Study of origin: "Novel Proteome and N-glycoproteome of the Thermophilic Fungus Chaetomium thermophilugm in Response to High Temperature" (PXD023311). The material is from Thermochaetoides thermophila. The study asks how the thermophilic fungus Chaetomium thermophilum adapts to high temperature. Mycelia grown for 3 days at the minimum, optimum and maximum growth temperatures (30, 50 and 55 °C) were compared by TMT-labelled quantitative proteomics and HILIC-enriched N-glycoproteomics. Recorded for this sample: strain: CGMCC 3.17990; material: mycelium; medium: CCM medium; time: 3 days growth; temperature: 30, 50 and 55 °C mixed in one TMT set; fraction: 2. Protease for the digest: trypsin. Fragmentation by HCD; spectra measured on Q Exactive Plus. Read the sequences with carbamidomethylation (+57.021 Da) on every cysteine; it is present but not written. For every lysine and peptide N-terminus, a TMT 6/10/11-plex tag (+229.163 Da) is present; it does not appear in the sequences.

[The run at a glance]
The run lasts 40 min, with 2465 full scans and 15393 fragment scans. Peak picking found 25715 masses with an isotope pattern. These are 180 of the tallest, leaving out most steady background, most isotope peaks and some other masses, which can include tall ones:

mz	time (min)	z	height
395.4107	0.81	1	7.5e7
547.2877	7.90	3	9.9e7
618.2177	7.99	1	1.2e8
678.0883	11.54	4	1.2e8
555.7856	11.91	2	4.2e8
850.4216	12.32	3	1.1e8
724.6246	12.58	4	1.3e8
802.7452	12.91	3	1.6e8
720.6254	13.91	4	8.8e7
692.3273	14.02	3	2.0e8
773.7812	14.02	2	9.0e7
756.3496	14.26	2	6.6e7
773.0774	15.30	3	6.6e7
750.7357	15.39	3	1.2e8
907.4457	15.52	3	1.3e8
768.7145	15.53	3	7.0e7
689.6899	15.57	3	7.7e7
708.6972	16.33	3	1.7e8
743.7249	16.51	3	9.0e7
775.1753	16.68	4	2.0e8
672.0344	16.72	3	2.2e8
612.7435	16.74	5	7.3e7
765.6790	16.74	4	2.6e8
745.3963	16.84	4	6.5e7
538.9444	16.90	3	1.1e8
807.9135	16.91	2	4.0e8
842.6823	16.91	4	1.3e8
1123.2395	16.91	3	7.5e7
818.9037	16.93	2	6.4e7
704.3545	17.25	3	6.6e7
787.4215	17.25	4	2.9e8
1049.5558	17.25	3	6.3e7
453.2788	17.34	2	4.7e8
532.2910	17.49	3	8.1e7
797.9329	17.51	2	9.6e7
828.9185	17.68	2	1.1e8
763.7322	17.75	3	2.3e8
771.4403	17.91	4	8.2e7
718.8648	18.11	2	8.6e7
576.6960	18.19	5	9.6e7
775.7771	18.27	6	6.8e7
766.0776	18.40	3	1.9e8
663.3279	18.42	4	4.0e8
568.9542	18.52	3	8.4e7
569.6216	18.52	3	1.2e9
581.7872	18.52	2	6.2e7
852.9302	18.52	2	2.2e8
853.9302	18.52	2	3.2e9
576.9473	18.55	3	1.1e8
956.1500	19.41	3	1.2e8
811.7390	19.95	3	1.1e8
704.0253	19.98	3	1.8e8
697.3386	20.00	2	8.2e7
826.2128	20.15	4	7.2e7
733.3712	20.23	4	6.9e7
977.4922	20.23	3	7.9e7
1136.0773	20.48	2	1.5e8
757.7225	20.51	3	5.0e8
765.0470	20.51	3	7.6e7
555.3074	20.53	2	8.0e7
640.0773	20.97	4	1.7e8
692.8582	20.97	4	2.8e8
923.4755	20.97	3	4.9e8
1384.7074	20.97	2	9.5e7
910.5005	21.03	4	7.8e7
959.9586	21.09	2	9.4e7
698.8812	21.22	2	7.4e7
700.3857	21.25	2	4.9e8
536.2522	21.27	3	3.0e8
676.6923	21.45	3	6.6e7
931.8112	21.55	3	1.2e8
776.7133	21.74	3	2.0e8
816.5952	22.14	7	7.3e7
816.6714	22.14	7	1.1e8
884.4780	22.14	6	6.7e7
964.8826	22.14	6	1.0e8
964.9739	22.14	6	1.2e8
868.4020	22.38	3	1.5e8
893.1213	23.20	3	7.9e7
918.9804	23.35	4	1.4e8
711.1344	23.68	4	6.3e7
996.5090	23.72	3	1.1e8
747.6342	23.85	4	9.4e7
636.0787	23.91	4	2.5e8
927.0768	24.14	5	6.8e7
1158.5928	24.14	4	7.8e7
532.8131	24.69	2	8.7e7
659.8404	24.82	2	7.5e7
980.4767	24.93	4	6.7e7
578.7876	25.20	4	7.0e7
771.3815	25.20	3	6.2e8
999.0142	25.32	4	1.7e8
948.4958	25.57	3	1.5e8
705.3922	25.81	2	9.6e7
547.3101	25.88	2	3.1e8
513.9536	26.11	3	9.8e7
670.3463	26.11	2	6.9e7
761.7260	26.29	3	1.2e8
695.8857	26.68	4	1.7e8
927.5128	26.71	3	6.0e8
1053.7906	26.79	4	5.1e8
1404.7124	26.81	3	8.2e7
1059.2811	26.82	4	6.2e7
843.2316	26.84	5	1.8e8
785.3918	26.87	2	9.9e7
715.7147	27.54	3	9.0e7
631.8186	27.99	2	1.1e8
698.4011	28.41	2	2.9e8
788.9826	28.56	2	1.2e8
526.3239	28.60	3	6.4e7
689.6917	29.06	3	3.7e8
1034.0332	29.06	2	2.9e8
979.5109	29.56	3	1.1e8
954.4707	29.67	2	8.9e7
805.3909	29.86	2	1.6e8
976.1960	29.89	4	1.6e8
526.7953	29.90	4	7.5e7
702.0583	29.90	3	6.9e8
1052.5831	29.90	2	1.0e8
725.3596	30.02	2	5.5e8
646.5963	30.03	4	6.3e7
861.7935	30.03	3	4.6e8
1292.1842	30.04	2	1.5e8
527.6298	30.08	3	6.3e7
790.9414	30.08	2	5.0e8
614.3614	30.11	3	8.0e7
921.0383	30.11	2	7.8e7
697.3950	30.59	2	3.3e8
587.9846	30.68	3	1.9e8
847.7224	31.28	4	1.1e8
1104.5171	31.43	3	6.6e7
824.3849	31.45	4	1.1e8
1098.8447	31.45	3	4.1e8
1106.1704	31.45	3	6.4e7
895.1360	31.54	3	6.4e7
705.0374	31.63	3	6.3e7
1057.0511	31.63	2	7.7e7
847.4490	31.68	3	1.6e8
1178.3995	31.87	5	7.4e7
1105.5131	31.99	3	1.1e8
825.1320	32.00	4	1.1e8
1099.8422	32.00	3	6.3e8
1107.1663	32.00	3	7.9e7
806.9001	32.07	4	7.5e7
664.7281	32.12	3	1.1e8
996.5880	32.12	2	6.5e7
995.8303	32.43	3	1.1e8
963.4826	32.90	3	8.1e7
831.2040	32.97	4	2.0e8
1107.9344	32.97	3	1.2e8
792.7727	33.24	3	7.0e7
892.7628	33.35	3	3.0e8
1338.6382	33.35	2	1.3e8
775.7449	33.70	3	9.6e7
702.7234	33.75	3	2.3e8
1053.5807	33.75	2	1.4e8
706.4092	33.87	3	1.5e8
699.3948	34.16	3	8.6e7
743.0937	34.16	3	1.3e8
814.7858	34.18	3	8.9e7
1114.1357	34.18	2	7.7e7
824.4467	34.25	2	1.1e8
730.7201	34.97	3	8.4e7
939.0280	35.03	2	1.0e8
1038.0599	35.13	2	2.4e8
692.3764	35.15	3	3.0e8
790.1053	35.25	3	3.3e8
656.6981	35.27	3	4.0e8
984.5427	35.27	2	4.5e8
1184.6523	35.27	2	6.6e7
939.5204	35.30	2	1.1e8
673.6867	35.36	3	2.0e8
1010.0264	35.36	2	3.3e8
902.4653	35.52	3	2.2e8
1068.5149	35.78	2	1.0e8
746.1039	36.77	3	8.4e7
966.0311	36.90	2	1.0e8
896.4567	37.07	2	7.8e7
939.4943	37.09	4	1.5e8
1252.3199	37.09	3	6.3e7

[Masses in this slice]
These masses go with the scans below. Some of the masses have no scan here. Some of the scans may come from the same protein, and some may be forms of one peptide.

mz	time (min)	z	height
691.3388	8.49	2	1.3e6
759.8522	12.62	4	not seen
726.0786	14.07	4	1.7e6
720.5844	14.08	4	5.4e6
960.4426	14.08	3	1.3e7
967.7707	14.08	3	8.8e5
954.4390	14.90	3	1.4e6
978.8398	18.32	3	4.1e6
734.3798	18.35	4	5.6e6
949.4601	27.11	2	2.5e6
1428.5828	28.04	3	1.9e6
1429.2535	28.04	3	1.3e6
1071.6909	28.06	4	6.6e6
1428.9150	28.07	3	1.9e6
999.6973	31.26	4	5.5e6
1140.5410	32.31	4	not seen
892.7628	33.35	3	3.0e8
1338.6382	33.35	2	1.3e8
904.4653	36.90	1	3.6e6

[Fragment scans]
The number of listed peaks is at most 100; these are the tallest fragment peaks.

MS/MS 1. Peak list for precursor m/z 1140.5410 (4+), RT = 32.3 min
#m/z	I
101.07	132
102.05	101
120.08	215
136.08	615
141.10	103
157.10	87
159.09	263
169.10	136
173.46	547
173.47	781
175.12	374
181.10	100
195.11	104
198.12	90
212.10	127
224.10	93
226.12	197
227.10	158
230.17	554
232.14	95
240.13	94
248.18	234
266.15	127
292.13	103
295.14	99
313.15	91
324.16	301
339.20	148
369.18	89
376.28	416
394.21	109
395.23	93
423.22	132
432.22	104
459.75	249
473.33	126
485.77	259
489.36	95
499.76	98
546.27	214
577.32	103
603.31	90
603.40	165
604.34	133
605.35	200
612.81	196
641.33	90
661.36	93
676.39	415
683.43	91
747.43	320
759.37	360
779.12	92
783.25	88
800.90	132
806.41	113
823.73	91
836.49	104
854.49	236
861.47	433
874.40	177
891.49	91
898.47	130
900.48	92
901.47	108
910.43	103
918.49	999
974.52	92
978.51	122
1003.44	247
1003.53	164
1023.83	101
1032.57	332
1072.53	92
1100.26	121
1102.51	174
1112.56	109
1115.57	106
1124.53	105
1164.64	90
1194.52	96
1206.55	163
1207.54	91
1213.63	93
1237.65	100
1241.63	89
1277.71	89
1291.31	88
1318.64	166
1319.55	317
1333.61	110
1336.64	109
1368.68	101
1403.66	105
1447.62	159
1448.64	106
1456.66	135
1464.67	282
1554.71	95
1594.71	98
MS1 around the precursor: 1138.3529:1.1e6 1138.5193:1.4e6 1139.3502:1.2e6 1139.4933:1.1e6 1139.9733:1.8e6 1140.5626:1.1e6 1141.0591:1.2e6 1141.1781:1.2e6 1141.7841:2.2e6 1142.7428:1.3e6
Peak annotations: 175.12 (y1); 432.22 (y3); 546.27 (y4); 759.37 (y6); 874.40 (y7); 1003.44 (y8); 1102.51 (y9); 1319.55 (y11); 1447.62 (y12); 1464.67 (y26^2); 577.32 (b3); 676.39 (b4); 747.43 (b5); 861.47 (b6); 918.49 (b7); 1241.63 (b10); 854.49 (b7-64); 900.48 (b7-18); 901.47 (b7-17); 266.15 (int. PPA); 324.16 (int. PPE); 339.20 (int. PQI); 394.21 (int. QPPA); 423.22 (int. PPEV); 604.34 (int. PPAPQI); 101.07 (imm(Q)); 102.05 (imm(E)); 136.08 (imm(Y)); 159.09 (imm(W)); 230.17 (cleaved tag)
Assignment: M(ox)SIVANGPPEVYQPPAPQIGGLGDWEYQGCVEDNVNQER
How sure: very likely
From: Glyoxal oxidase-like protein (CTHT_0053960, G0SBL0, Chaetomium thermophilum)

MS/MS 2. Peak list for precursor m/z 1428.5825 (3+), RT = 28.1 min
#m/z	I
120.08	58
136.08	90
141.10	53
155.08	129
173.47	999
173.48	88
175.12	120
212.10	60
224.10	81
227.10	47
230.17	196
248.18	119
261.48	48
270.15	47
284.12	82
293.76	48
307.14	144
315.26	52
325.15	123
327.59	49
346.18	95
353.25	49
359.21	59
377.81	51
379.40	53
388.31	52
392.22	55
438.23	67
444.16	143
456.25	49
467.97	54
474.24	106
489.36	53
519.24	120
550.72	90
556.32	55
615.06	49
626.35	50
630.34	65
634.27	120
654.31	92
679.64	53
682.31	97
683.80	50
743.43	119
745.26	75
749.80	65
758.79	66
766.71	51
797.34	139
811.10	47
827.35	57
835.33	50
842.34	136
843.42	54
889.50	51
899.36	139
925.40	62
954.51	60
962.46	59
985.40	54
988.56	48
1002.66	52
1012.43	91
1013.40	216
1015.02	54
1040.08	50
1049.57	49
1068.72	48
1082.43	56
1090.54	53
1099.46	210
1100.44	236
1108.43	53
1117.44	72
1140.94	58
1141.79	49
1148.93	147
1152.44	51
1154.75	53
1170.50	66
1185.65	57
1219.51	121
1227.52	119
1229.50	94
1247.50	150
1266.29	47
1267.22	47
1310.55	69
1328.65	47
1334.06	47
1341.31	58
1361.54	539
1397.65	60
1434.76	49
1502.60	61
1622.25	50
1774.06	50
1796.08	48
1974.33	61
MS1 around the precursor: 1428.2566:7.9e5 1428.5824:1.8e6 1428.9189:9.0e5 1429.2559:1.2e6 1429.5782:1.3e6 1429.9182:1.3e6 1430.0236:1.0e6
Peak annotations: 175.12 (y1); 346.18 (y3); 474.24 (y5); 634.27 (y6); 797.34 (y7); 925.40 (y8); 1012.43 (y9); 1099.46 (y10); 1170.50 (y11); 1227.52 (y12); 1148.93 (y21^2); 359.21 (b1); 519.24 (b2); 682.31 (b3); 842.34 (b4); 899.36 (b5); 1013.40 (b6); 1100.44 (b7); 1247.50 (b8); 1361.54 (b9); 1310.55 (y13-64); 758.79 (y14-18^2); 1082.43 (b7-18); 1229.50 (b8-18); 654.31 (a3); 985.40 (a6); 1219.51 (a8); 284.12 (int. PGE); 444.16 (int. PGEC); 456.25 (int. PGSTL); 120.08 (imm(F)); 136.08 (imm(Y)); 230.17 (cleaved tag)
Assignment: ECYCGNSFNPGSTLVAPGECSMTCM(ox)GASSQYCGAGNR selected as M+1
How sure: toss-up
Alternative assignments: ECYCGNSFNPGSTLVAPGECSM(ox)TCMGASSQYCGAGNR selected as M+1 [toss-up]
The peaks do not settle the modification site.
From: Glyoxal oxidase-like protein (CTHT_0053960, G0SBL0, Chaetomium thermophilum)

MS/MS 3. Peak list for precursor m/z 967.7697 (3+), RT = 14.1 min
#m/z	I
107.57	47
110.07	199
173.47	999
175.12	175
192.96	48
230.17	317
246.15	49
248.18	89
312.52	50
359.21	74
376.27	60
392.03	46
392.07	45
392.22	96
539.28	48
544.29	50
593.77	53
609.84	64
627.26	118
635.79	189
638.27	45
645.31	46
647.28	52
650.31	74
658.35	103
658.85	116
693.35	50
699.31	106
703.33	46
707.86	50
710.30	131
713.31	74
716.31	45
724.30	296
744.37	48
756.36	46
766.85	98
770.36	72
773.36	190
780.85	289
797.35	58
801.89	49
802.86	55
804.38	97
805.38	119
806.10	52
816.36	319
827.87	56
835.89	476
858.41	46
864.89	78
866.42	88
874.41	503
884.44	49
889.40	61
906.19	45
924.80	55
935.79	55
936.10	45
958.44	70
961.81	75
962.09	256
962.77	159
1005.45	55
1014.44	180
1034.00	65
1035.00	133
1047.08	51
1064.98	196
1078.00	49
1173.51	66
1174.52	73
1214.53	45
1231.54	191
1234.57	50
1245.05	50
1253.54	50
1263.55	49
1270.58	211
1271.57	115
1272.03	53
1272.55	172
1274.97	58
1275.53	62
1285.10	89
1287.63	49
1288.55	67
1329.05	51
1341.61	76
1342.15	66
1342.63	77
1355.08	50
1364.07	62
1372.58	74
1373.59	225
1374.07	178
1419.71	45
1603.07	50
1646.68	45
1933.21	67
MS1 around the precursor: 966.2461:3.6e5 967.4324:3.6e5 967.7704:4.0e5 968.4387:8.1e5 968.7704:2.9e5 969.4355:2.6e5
Peak annotations: -
Assignment: unassigned

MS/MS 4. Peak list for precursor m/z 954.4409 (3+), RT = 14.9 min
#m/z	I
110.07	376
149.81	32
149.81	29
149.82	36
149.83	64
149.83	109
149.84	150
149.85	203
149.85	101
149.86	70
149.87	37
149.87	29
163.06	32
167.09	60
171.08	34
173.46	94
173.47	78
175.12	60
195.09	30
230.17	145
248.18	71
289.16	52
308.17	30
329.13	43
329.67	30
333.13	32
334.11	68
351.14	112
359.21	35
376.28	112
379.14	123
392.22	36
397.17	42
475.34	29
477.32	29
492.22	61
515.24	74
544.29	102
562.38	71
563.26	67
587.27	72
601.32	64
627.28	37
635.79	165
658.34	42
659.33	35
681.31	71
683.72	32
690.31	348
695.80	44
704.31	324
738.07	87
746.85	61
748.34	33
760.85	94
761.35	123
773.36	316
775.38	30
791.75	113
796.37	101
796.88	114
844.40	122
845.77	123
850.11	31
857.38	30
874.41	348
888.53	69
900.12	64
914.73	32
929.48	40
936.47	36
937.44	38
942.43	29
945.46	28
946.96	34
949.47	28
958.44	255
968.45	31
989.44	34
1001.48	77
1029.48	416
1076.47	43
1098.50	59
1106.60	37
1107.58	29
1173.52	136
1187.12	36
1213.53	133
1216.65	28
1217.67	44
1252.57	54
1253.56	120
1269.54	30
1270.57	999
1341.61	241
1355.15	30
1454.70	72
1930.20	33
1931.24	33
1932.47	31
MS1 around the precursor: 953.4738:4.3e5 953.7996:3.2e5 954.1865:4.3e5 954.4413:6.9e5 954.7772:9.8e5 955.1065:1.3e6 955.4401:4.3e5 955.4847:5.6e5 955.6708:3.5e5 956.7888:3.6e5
Peak annotations: 175.12 (y1); 289.16 (y2); 659.33 (y6); 874.41 (y9); 989.44 (y10); 1076.47 (y11); 1173.52 (y12); 587.27 (y12^2); 635.79 (y13^2); 1341.61 (y14); 1454.70 (y15); 359.21 (b1); 544.29 (b4); 601.32 (b5); 658.34 (b6); 773.36 (b7); 844.40 (b8); 958.44 (b9); 1029.48 (b10); 1098.50 (b11); 1213.53 (b12); 704.31 (b14^2); 760.85 (b15^2); 796.37 (b16^2); 857.38 (y9-17); 1252.57 (y13-18); 1253.56 (y13-17); 627.28 (y13-17^2); 1001.48 (a10); 167.09 (int. GH-28); 195.09 (int. GH); 308.17 (int. GHL); 379.14 (int. S(-h2o)DGH); 397.17 (int. PPSD); 110.07 (imm(H)); 230.17 (cleaved tag); 761.35 (b15^2 iso1); 796.88 (b16^2 iso1)
Assignment: EGGAGGDANAS(-h2o)DGHLAPPSDGSAGNAQNR
How sure: very likely
From: Eukaryotic translation initiation factor 2A (CTHT_0017410, G0S2J1, Chaetomium thermophilum)

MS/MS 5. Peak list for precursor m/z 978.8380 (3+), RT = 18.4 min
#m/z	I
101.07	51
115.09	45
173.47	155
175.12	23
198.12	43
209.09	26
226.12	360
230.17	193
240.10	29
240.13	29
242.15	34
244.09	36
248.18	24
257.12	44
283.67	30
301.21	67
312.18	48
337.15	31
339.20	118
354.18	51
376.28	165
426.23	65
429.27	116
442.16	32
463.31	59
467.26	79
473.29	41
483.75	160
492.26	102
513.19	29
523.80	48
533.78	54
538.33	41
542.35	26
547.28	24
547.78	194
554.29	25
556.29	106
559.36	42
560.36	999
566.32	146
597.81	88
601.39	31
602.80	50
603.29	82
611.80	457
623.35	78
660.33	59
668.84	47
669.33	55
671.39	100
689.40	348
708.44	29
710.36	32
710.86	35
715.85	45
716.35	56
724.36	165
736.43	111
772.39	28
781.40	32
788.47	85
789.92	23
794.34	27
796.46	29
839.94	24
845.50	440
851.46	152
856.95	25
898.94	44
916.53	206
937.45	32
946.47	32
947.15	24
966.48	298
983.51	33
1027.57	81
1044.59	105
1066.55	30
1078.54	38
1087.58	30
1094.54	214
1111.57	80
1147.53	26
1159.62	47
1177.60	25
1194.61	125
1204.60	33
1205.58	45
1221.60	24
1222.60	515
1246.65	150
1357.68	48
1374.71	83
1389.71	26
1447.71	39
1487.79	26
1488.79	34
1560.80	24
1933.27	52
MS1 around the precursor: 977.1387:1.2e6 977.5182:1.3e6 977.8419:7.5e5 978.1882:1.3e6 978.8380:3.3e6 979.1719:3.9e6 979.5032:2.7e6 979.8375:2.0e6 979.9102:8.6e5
Peak annotations: 376.28 (y1); 463.31 (y2); 560.36 (y3); 689.40 (y4); 788.47 (y5); 845.50 (y6); 916.53 (y7); 1044.59 (y8); 1159.62 (y9); 1246.65 (y10); 1374.71 (y11); 1487.79 (y12); 856.95 (y14^2); 301.21 (b1); 429.27 (b2); 566.32 (b3); 283.67 (b3^2); 623.35 (b4); 312.18 (b4^2); 736.43 (b5); 851.46 (b6); 426.23 (b6^2); 966.48 (b7); 483.75 (b7^2); 1094.54 (b8); 547.78 (b8^2); 1222.60 (b9); 611.80 (b9^2); 660.33 (b10^2); 1447.71 (b11); 724.36 (b11^2); 1560.80 (b12); 542.35 (y3-18); 671.39 (y4-18); 1027.57 (y8-17); 1357.68 (y11-17); 1204.60 (b9-18); 1205.58 (b9-17); 602.80 (b9-18^2); 603.29 (b9-17^2); 715.85 (b11-17^2); 772.39 (b12-17^2); 937.45 (b15-17^2); 538.33 (a3); 708.44 (a5); 1066.55 (a8); 1194.61 (a9); 198.12 (int. QP-28); 226.12 (int. QP); 242.15 (int. QI); 244.09 (int. DQ); 257.12 (int. QQ); 339.20 (int. PQI); 354.18 (int. QQP); 467.26 (int. QPQI); 554.29 (int. PQIQS); 101.07 (imm(Q)); 230.17 (cleaved tag); 716.35 (b11-17^2 iso1); 1488.79 (y12 iso1)
Assignment: AQHGIDDQQPQIQSDQAGVEPSK
How sure: near certain
From: Uncharacterized protein (CTHT_0058580, G0SCW2, Chaetomium thermophilum)

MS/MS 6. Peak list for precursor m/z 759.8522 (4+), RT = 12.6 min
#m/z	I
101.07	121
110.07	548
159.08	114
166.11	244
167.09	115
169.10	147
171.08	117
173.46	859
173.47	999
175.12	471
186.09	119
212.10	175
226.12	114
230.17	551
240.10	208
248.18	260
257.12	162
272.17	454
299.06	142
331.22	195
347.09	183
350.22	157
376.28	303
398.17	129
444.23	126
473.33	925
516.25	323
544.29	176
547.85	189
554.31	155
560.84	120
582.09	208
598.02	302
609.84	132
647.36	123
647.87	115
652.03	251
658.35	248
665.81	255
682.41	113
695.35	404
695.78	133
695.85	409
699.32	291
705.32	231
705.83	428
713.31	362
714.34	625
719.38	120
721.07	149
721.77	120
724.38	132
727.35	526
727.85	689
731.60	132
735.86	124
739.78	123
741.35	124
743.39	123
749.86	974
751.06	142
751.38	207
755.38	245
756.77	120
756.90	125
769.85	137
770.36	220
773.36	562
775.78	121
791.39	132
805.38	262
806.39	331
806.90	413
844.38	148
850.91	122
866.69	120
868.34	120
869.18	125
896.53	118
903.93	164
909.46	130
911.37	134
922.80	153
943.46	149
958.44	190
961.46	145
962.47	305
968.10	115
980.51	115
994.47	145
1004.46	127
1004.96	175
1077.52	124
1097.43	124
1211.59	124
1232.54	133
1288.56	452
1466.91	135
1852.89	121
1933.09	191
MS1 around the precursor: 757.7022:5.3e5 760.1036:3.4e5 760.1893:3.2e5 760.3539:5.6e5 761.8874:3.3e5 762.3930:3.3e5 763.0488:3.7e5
Compared with scan 4, the neutral mass is about 175.08 Da heavier. Recurring here: scan 4's b4, b7, b9 and y1.
Peak annotations: 175.12 (y1); 331.22 (y2); 166.11 (y2^2); 444.23 (y8^2); 516.25 (y10^2); 665.81 (y13^2); 714.34 (y14^2); 749.86 (y15^2); 806.39 (y16^2); 1004.46 (y20^2); 544.29 (b4); 773.36 (b7); 958.44 (b9); 1288.56 (b13); 713.31 (b14^2); 769.85 (b15^2); 805.38 (b16^2); 705.32 (y14-18^2); 705.83 (y14-17^2); 186.09 (int. GGA); 257.12 (int. ANA); 101.07 (imm(Q)); 110.07 (imm(H)); 230.17 (cleaved tag); 770.36 (b15^2 iso1); 806.90 (y16^2 iso1); 1004.96 (y20^2 iso1)
Assignment: EGGAGGDANASDGHLAPPSDGSAGNAQN(deam)RR
How sure: likely
Alternative assignments: EGGAGGDANASDGHLAPPSDGSAGN(deam)AQNRR [long shot]; EGGAGGDANASDGHLAPPSDGSAGNAQ(deam)NRR [long shot]
The peaks do not settle the modification site.
From: Eukaryotic translation initiation factor 2A (CTHT_0017410, G0S2J1, Chaetomium thermophilum)

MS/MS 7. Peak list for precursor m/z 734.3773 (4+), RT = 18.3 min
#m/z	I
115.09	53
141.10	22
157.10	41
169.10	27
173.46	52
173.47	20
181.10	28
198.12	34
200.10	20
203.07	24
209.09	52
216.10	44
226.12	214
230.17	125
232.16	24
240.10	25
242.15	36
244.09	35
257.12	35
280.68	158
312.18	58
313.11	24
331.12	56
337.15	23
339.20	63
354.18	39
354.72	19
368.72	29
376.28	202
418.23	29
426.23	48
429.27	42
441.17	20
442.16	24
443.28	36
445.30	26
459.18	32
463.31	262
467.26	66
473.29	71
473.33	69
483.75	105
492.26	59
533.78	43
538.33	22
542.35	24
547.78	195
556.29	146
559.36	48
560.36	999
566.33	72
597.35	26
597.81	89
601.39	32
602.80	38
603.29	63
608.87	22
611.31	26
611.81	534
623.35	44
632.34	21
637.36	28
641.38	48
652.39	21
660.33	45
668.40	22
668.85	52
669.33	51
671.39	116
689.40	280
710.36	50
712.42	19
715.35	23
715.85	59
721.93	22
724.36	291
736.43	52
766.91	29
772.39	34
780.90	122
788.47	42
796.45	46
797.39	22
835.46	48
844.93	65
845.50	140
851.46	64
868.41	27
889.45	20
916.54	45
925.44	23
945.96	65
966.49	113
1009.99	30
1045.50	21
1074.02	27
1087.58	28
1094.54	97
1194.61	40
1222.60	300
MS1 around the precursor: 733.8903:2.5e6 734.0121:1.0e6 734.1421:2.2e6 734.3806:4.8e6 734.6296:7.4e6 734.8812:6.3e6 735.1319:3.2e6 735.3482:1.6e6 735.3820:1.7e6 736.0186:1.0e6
The same neutral mass as scan 5, in a different charge state and at about the same time. The peaks in common include that scan's b11^2, y1, y2, y3, y4, y5, y6 and y7.
Peak annotations: 376.28 (y1); 463.31 (y2); 232.16 (y2^2); 560.36 (y3); 280.68 (y3^2); 689.40 (y4); 788.47 (y5); 845.50 (y6); 916.54 (y7); 429.27 (b2); 566.33 (b3); 623.35 (b4); 312.18 (b4^2); 736.43 (b5); 368.72 (b5^2); 851.46 (b6); 426.23 (b6^2); 966.49 (b7); 483.75 (b7^2); 1094.54 (b8); 547.78 (b8^2); 1222.60 (b9); 611.81 (b9^2); 660.33 (b10^2); 724.36 (b11^2); 780.90 (b12^2); 844.93 (b13^2); 945.96 (b15^2); 1009.99 (b16^2); 1074.02 (b18^2); 445.30 (y2-18); 542.35 (y3-18); 671.39 (y4-18); 602.80 (b9-18^2); 603.29 (b9-17^2); 715.35 (b11-18^2); 715.85 (b11-17^2); 772.39 (b12-17^2); 538.33 (a3); 1194.61 (a9); 157.10 (int. GV); 198.12 (int. QP-28); 200.10 (int. QA); 203.07 (int. SD); 216.10 (int. QS); 226.12 (int. QP); 242.15 (int. QI); 244.09 (int. DQ); 257.12 (int. QQ); 313.11 (int. QSD-18); 331.12 (int. QSD); 339.20 (int. PQI); 354.18 (int. QQP); 459.18 (int. QSDQ); 467.26 (int. QPQI); 230.17 (cleaved tag)
Assignment: AQHGIDDQQPQIQSDQAGVEPSK
How sure: near certain
From: Uncharacterized protein (CTHT_0058580, G0SCW2, Chaetomium thermophilum)

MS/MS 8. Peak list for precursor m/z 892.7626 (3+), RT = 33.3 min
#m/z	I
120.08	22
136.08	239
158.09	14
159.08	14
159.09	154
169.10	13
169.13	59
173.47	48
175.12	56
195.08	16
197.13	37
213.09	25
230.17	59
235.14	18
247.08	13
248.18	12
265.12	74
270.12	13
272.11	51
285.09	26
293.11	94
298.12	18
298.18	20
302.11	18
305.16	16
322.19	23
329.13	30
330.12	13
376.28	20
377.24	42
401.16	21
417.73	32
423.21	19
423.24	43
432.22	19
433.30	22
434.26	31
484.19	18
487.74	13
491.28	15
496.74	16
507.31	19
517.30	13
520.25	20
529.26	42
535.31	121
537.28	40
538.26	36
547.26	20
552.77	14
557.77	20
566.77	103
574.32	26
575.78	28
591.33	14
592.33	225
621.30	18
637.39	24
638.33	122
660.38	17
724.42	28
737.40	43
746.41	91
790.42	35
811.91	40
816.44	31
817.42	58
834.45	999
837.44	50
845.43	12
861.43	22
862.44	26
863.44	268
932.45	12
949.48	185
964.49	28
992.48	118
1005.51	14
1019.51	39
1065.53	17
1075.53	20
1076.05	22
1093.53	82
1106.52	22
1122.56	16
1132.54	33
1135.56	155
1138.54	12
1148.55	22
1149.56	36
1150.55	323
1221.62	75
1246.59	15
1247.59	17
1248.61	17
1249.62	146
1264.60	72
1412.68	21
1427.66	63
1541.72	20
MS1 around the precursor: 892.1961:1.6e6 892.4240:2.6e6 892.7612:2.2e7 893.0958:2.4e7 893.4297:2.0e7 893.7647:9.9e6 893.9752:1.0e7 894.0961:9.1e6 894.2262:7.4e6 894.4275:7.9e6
Peak annotations: 175.12 (y1); 322.19 (y2); 423.24 (y3); 537.28 (y4); 638.33 (y5); 737.40 (y6); 834.45 (y7); 417.73 (y7^2); 949.48 (y8); 1135.56 (y9); 1264.60 (y10); 1427.66 (y11); 377.24 (b1); 434.26 (b2); 535.31 (b3); 592.33 (b4); 746.41 (b6); 861.43 (b7); 1148.55 (b10); 158.09 (y1-17); 305.16 (y2-17); 520.25 (y4-17); 621.30 (y5-17); 816.44 (y7-18); 817.42 (y7-17); 932.45 (y8-17); 1246.59 (y10-18); 517.30 (b3-18); 574.32 (b4-18); 507.31 (a3); 159.08 (int. GT); 169.13 (int. PV-28); 197.13 (int. PV); 213.09 (int. DP); 265.12 (int. YE-28); 293.11 (int. YE); 298.18 (int. PVT); 302.11 (int. WD); 120.08 (imm(F)); 136.08 (imm(Y)); 159.09 (imm(W)); 230.17 (cleaved tag); 862.44 (b7 iso1); 863.44 (b7 iso2); 1149.56 (b10 iso1); 1247.59 (y10-18 iso1)
Assignment: FGTGPGN(deam)ETGVYEWDPVTNTFR selected as M+2
How sure: very likely
From: Glyoxal oxidase-like protein (CTHT_0053960, G0SBL0, Chaetomium thermophilum)

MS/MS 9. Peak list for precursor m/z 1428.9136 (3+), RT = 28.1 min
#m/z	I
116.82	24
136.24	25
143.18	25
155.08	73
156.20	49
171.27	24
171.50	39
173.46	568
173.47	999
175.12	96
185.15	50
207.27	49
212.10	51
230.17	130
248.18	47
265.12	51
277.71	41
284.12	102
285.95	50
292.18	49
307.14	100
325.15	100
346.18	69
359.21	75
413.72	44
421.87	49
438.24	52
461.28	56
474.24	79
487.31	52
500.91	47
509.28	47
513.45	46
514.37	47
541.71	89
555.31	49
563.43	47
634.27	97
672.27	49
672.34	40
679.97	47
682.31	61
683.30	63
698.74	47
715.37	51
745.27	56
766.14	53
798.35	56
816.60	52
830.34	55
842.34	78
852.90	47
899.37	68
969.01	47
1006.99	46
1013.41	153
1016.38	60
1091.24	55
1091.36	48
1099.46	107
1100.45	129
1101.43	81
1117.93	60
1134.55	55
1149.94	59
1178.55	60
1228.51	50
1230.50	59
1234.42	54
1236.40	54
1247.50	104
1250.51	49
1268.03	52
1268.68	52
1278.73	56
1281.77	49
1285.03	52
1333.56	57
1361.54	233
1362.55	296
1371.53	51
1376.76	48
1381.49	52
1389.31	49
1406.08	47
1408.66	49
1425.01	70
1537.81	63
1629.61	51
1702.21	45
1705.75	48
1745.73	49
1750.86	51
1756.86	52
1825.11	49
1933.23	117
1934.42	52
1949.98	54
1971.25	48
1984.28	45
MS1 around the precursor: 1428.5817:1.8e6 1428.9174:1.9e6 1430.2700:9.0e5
Peak annotations: 175.12 (y1); 346.18 (y3); 474.24 (y5); 634.27 (y6); 1099.46 (y10); 359.21 (b1); 682.31 (b3); 842.34 (b4); 899.37 (b5); 1013.41 (b6); 1100.45 (b7); 1247.50 (b8); 1362.55 (b9); 541.71 (y10-17^2); 230.17 (cleaved tag)
Assignment: ECYCGNSFN(deam)PGSTLVAPGECSM(ox)TCMGASSQYCGAGNR selected as M+1
How sure: likely
Alternative assignments: ECYCGNSFNPGSTLVAPGECSM(ox)TCMGASSQ(deam)YCGAGNR selected as M+1 [long shot]
From: Glyoxal oxidase-like protein (CTHT_0053960, G0SBL0, Chaetomium thermophilum)

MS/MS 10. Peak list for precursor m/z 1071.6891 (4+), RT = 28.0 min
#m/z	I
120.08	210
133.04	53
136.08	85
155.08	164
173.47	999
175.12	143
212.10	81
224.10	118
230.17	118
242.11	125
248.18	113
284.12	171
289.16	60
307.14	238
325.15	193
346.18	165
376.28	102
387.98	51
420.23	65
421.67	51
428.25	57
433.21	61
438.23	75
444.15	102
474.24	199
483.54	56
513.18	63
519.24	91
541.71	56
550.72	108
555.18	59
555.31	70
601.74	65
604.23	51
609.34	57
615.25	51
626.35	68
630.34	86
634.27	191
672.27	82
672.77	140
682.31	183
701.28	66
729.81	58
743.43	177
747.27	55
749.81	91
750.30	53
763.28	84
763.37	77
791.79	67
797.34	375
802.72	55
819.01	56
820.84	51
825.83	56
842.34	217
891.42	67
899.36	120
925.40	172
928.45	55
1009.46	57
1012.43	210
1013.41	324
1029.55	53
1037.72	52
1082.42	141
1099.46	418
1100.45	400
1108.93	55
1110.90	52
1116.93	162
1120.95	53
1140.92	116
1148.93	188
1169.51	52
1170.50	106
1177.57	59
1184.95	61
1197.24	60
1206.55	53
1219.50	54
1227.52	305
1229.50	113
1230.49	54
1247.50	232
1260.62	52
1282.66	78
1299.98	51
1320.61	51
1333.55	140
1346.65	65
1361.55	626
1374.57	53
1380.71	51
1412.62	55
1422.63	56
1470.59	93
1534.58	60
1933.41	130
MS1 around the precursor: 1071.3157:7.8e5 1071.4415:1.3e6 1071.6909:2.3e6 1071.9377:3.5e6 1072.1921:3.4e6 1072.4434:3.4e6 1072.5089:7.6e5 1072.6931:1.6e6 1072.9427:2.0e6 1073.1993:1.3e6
Peak annotations: 175.12 (y1); 289.16 (y2); 346.18 (y3); 474.24 (y5); 634.27 (y6); 797.34 (y7); 925.40 (y8); 1012.43 (y9); 1099.46 (y10); 1170.50 (y11); 1227.52 (y12); 1534.58 (y14); 1148.93 (y21^2); 519.24 (b2); 682.31 (b3); 842.34 (b4); 899.36 (b5); 1013.41 (b6); 1100.45 (b7); 1247.50 (b8); 1361.55 (b9); 541.71 (y10-17^2); 1470.59 (y14-64); 1116.93 (y21-64^2); 1082.42 (b7-18); 1229.50 (b8-18); 1230.49 (b8-17); 1219.50 (a8); 1333.55 (a9); 155.08 (int. PG); 212.10 (int. NP); 224.10 (int. PGS-18); 242.11 (int. PGS); 284.12 (int. PGE); 444.15 (int. PGEC); 555.31 (int. PGSTLV); 120.08 (imm(F)); 133.04 (imm(C(cam))); 136.08 (imm(Y)); 230.17 (cleaved tag)
Assignment: ECYCGNSFNPGSTLVAPGECSMTCM(ox)GASSQYCGAGNR selected as M+1
How sure: very likely
Alternative assignments: ECYCGNSFNPGSTLVAPGECSM(ox)TCMGASSQYCGAGNR selected as M+1 [long shot]
The peaks do not settle the modification site.
From: Glyoxal oxidase-like protein (CTHT_0053960, G0SBL0, Chaetomium thermophilum)

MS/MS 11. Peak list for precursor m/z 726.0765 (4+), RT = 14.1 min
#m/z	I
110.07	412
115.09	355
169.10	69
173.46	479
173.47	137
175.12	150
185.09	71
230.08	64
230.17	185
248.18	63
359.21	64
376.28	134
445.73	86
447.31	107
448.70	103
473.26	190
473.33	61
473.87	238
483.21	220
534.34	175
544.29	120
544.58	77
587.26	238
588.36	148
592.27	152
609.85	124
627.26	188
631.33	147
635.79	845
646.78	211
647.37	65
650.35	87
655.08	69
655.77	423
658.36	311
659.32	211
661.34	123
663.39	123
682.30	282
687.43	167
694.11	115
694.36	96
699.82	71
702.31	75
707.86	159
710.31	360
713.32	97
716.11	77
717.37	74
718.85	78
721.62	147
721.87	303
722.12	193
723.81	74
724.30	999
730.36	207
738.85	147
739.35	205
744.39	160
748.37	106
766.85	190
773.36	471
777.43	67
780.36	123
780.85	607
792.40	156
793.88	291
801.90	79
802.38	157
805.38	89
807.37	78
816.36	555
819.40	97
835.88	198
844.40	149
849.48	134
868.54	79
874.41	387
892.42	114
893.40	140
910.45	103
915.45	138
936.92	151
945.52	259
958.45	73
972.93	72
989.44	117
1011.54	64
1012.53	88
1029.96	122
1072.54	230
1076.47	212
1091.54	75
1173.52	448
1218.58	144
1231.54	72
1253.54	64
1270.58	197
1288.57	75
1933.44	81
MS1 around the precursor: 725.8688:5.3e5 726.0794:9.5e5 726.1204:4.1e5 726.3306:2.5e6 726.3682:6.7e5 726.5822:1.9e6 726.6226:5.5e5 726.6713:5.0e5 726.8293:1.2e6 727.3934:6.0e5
Peak annotations: -
Assignment: unknown

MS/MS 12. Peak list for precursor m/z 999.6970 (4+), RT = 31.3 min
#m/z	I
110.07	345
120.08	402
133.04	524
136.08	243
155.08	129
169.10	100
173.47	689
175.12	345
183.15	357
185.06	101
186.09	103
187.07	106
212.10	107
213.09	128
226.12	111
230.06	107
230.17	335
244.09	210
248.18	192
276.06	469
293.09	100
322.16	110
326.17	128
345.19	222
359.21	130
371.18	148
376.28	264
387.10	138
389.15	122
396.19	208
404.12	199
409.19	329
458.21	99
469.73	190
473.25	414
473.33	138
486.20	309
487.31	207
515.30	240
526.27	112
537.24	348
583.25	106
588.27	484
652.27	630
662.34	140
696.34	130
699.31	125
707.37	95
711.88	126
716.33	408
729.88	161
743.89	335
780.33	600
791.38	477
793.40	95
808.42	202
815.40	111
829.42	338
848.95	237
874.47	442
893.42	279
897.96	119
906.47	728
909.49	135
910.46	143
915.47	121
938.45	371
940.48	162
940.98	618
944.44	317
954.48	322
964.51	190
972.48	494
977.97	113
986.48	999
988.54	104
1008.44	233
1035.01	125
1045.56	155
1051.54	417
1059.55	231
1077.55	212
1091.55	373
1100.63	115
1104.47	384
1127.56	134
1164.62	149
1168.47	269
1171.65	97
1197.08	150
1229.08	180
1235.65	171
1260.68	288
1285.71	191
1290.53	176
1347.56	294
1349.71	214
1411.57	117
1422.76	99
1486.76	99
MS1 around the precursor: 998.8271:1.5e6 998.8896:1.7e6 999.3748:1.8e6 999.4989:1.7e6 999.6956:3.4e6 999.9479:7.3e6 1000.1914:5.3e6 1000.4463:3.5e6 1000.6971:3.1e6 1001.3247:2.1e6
Peak annotations: 175.12 (y1); 322.16 (y2); 409.19 (y3); 537.24 (y4); 652.27 (y5); 780.33 (y6); 893.42 (y7); 1008.44 (y8); 1168.47 (y9); 1411.57 (y12); 359.21 (b1); 515.30 (b3); 662.34 (b4); 791.38 (b5); 938.45 (b6); 1051.54 (b7); 1164.62 (b8); 1235.65 (b9); 1349.71 (b10); 1486.76 (b11); 743.89 (b11^2); 848.95 (b13^2); 906.47 (b14^2); 986.48 (b15^2); 1035.01 (b16^2); 1091.55 (b17^2); 1229.08 (b19^2); 345.19 (y3-64); 473.25 (y4-64); 588.27 (y5-64); 716.33 (y6-64); 829.42 (y7-64); 944.44 (y8-64); 1104.47 (y9-64); 1347.56 (y12-64); 1171.65 (b9-64); 1285.71 (b10-64); 1422.76 (b11-64); 897.96 (b14-17^2); 977.97 (b15-17^2); 487.31 (a3); 910.46 (a6); 244.09 (int. GGE); 326.17 (int. PLD); 371.18 (int. CPI); 389.15 (int. LDC); 404.12 (int. CDQ); 486.20 (int. PLDC); 583.25 (int. PLDCP); 696.34 (int. PLDCPI); 110.07 (imm(H)); 120.08 (imm(F)); 133.04 (imm(C(cam))); 230.17 (cleaved tag)
Assignment: EGVM(ox)EFLLANHPLDCPICDQGGECDLQDQSM(ox)R
How sure: near certain
From: NADH-ubiquinone oxidoreductase 78 kDa subunit, mitochondrial (CTHT_0005960, G0RYA1, Chaetomium thermophilum)

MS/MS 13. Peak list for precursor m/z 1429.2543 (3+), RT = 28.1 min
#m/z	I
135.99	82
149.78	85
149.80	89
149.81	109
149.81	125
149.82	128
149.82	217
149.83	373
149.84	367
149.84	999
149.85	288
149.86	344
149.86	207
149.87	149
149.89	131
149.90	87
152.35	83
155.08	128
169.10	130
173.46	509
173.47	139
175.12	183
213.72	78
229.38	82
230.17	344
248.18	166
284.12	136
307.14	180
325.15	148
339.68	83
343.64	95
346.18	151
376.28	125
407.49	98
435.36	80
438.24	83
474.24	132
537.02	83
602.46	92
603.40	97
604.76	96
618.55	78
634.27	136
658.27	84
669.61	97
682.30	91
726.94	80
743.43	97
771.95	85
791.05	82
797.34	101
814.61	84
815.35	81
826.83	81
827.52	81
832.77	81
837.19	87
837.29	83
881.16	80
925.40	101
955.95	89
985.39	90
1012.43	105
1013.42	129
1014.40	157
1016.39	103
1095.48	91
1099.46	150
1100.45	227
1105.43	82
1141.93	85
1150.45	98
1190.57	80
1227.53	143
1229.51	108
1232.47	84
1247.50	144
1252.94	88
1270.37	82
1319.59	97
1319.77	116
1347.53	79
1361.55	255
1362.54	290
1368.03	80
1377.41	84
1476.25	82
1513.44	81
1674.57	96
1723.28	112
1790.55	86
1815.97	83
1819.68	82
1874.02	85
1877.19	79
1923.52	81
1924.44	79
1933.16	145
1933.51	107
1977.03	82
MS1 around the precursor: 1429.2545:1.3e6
Peak annotations: 175.12 (y1); 346.18 (y3); 474.24 (y5); 634.27 (y6); 797.34 (y7); 925.40 (y8); 1012.43 (y9); 1099.46 (y10); 1227.53 (y12); 682.30 (b3); 1013.42 (b6); 1100.45 (b7); 1247.50 (b8); 1361.55 (b9); 1229.51 (b8-18); 230.17 (cleaved tag); 1362.54 (b9 iso1)
Assignment: ECYCGNSFNPGSTLVAPGECSMTCM(ox)GASSQYCGAGNR selected as M+3
How sure: toss-up
Alternative assignments: ECYCGNSFNPGSTLVAPGECSM(ox)TCMGASSQYCGAGNR selected as M+3 [toss-up]
The peaks do not settle the modification site.
From: Glyoxal oxidase-like protein (CTHT_0053960, G0SBL0, Chaetomium thermophilum)

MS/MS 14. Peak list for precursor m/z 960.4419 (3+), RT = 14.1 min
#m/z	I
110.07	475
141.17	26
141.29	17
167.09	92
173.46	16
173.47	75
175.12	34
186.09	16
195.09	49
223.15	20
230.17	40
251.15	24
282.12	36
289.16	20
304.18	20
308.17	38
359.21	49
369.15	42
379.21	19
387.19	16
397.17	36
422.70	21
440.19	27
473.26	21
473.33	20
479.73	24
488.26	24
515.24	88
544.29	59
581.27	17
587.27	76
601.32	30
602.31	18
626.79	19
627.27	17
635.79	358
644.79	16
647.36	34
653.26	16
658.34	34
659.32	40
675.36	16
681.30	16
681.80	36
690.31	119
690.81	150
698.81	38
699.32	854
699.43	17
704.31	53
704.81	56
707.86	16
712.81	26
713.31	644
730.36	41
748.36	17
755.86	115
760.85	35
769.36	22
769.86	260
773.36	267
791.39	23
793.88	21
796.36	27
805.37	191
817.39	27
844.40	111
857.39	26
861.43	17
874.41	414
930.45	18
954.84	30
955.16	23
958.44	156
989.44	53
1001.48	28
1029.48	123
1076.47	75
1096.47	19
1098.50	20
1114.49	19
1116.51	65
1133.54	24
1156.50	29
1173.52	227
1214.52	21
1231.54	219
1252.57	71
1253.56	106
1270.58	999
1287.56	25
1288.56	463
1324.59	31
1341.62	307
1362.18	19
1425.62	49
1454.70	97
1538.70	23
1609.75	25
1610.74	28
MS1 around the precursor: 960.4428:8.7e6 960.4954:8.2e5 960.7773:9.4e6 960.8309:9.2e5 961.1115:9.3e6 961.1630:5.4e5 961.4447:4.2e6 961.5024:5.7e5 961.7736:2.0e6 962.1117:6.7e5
Against scan 4, this peptide measures about 18.00 Da heavier. Recurring here: scan 4's y9, y10, y11, y12, y12^2, y13^2, y14 and y15. Shifted by that mass, divided by the ion's charge: scan 4's b11 to 1116.51, b12 to 1231.54, b14^2 to 713.31, b15^2 to 769.86, b16^2 to 805.37.
Peak annotations: 175.12 (y1); 289.16 (y2); 488.26 (y4); 602.31 (y5); 659.32 (y6); 730.36 (y7); 817.39 (y8); 874.41 (y9); 989.44 (y10); 1076.47 (y11); 1173.52 (y12); 587.27 (y12^2); 1270.58 (y13); 635.79 (y13^2); 1341.62 (y14); 1454.70 (y15); 359.21 (b1); 473.26 (b3); 544.29 (b4); 601.32 (b5); 658.34 (b6); 773.36 (b7); 844.40 (b8); 958.44 (b9); 1029.48 (b10); 1116.51 (b11); 1231.54 (b12); 1288.56 (b13); 1425.62 (b14); 713.31 (b14^2); 1538.70 (b15); 769.86 (b15^2); 1609.75 (b16); 805.37 (b16^2); 857.39 (y9-17); 1156.50 (y12-17); 1252.57 (y13-18); 1253.56 (y13-17); 626.79 (y13-18^2); 627.27 (y13-17^2); 1324.59 (y14-17); 1098.50 (b11-18); 1214.52 (b12-17); 704.31 (b14-18^2); 760.85 (b15-18^2); 796.36 (b16-18^2); 1287.56 (b27-17^2); 930.45 (a9); 1001.48 (a10); 167.09 (int. GH-28); 186.09 (int. AN); 195.09 (int. GH); 223.15 (int. HL-28); 251.15 (int. HL); 308.17 (int. GHL); 379.21 (int. GHLA); 397.17 (int. PPSD); 110.07 (imm(H)); 230.17 (cleaved tag); 704.81 (b14-18^2 iso1)
Assignment: EGGAGGDANASDGHLAPPSDGSAGNAQNR
How sure: near certain
From: Eukaryotic translation initiation factor 2A (CTHT_0017410, G0S2J1, Chaetomium thermophilum)

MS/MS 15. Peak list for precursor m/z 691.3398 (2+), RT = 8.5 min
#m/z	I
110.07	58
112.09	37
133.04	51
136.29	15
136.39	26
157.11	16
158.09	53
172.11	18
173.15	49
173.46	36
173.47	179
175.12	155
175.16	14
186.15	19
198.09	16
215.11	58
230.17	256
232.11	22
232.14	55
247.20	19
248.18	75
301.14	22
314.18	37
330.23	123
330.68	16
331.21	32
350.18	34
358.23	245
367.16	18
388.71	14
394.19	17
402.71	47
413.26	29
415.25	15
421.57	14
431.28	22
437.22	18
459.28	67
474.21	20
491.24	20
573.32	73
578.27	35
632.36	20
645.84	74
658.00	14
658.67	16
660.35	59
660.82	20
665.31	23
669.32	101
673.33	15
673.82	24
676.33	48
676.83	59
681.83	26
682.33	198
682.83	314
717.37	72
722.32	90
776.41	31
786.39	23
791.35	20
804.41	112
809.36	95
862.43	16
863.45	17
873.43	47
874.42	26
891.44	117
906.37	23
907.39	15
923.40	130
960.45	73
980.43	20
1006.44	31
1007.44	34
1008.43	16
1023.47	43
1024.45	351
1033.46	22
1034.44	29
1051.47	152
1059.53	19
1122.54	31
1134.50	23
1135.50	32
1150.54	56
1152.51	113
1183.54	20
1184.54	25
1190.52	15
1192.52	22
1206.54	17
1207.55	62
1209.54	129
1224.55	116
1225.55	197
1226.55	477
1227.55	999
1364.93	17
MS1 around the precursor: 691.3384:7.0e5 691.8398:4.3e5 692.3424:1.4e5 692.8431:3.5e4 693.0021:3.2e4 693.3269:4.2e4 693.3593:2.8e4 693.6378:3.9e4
Peak annotations: 175.12 (y1); 232.14 (y2); 331.21 (y3); 491.24 (y4); 578.27 (y5); 665.31 (y6); 722.32 (y7); 809.36 (y8); 923.40 (y9); 1024.45 (y10); 358.23 (b1); 459.28 (b2); 573.32 (b3); 660.35 (b4); 717.37 (b5); 804.41 (b6); 891.44 (b7); 1051.47 (b8); 1150.54 (b9); 1207.55 (b10); 157.11 (y1-18); 158.09 (y1-17); 215.11 (y2-17); 314.18 (y3-17); 474.21 (y4-17); 791.35 (y8-18); 906.37 (y9-17); 1006.44 (y10-18); 786.39 (b6-18); 873.43 (b7-18); 1033.46 (b8-18); 1034.44 (b8-17); 1190.52 (b10-17); 330.23 (a1); 431.28 (a2); 632.36 (a4); 776.41 (a6); 863.45 (a7); 1023.47 (a8); 1122.54 (a9); 682.33 (p-18^2); 682.83 (p-17^2); 112.09 (imm(R-17)); 133.04 (imm(C(cam))); 230.17 (cleaved tag); 1007.44 (y10-18 iso1)
Assignment: QTNSGSSCVGR
How sure: near certain
From: Carboxypeptidase M14A (CTHT_0018930, G0S2Y4, Chaetomium thermophilum)

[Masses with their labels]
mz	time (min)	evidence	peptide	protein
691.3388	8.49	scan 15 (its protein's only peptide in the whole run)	QTNSGSSCVGR	Carboxypeptidase M14A (G0S2Y4) (rests on one peptide)
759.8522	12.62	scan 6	EGGAGGDANASDGHLAPPSDGSAGNAQN(deam)RR (site uncertain)	Eukaryotic translation initiation factor 2A (G0S2J1)
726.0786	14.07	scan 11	unknown	-
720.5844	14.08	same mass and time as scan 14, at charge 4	EGGAGGDANASDGHLAPPSDGSAGNAQNR	Eukaryotic translation initiation factor 2A (G0S2J1)
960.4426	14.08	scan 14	EGGAGGDANASDGHLAPPSDGSAGNAQNR	Eukaryotic translation initiation factor 2A (G0S2J1)
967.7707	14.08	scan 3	unknown	-
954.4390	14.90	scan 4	EGGAGGDANAS(-h2o)DGHLAPPSDGSAGNAQNR	Eukaryotic translation initiation factor 2A (G0S2J1)
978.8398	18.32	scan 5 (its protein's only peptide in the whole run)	AQHGIDDQQPQIQSDQAGVEPSK	Uncharacterized protein (G0SCW2) (rests on one peptide)
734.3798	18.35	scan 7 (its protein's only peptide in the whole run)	AQHGIDDQQPQIQSDQAGVEPSK	Uncharacterized protein (G0SCW2) (rests on one peptide)
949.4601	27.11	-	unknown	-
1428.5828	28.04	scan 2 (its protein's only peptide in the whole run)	ECYCGNSFNPGSTLVAPGECSMTCM(ox)GASSQYCGAGNR selected as M+1 (site uncertain)	Glyoxal oxidase-like protein (G0SBL0) (rests on one peptide)
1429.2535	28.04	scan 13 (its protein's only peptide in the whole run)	ECYCGNSFNPGSTLVAPGECSMTCM(ox)GASSQYCGAGNR selected as M+3 (site uncertain)	Glyoxal oxidase-like protein (G0SBL0) (rests on one peptide)
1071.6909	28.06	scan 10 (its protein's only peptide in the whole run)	ECYCGNSFNPGSTLVAPGECSMTCM(ox)GASSQYCGAGNR selected as M+1 (site uncertain)	Glyoxal oxidase-like protein (G0SBL0) (rests on one peptide)
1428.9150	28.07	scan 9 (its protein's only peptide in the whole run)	ECYCGNSFN(deam)PGSTLVAPGECSM(ox)TCMGASSQYCGAGNR selected as M+1 (uncertain)	Glyoxal oxidase-like protein (G0SBL0) (rests on one peptide)
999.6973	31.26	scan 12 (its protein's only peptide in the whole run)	EGVM(ox)EFLLANHPLDCPICDQGGECDLQDQSM(ox)R	NADH-ubiquinone oxidoreductase 78 kDa subunit, mitochondrial (G0RYA1) (rests on one peptide)
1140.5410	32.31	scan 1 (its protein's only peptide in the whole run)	M(ox)SIVANGPPEVYQPPAPQIGGLGDWEYQGCVEDNVNQER	Glyoxal oxidase-like protein (G0SBL0) (rests on one peptide)
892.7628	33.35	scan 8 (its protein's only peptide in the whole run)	FGTGPGN(deam)ETGVYEWDPVTNTFR selected as M+2	Glyoxal oxidase-like protein (G0SBL0) (rests on one peptide)
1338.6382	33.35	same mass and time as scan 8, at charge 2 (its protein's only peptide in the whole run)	FGTGPGN(deam)ETGVYEWDPVTNTFR selected as M+2	Glyoxal oxidase-like protein (G0SBL0) (rests on one peptide)
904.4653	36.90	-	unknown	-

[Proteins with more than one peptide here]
- Scans 1, 2, 8, 9, 10 and 13: 3 peptides of Glyoxal oxidase-like protein (CTHT_0053960, G0SBL0, Chaetomium thermophilum). These scans cover residues 313-349, 473-511 and 638-659 of its 1111 residues.
- Scans 4, 6 and 14: 2 peptides of Eukaryotic translation initiation factor 2A (CTHT_0017410, G0S2J1, Chaetomium thermophilum). These scans cover residues 536-565 of its 677 residues.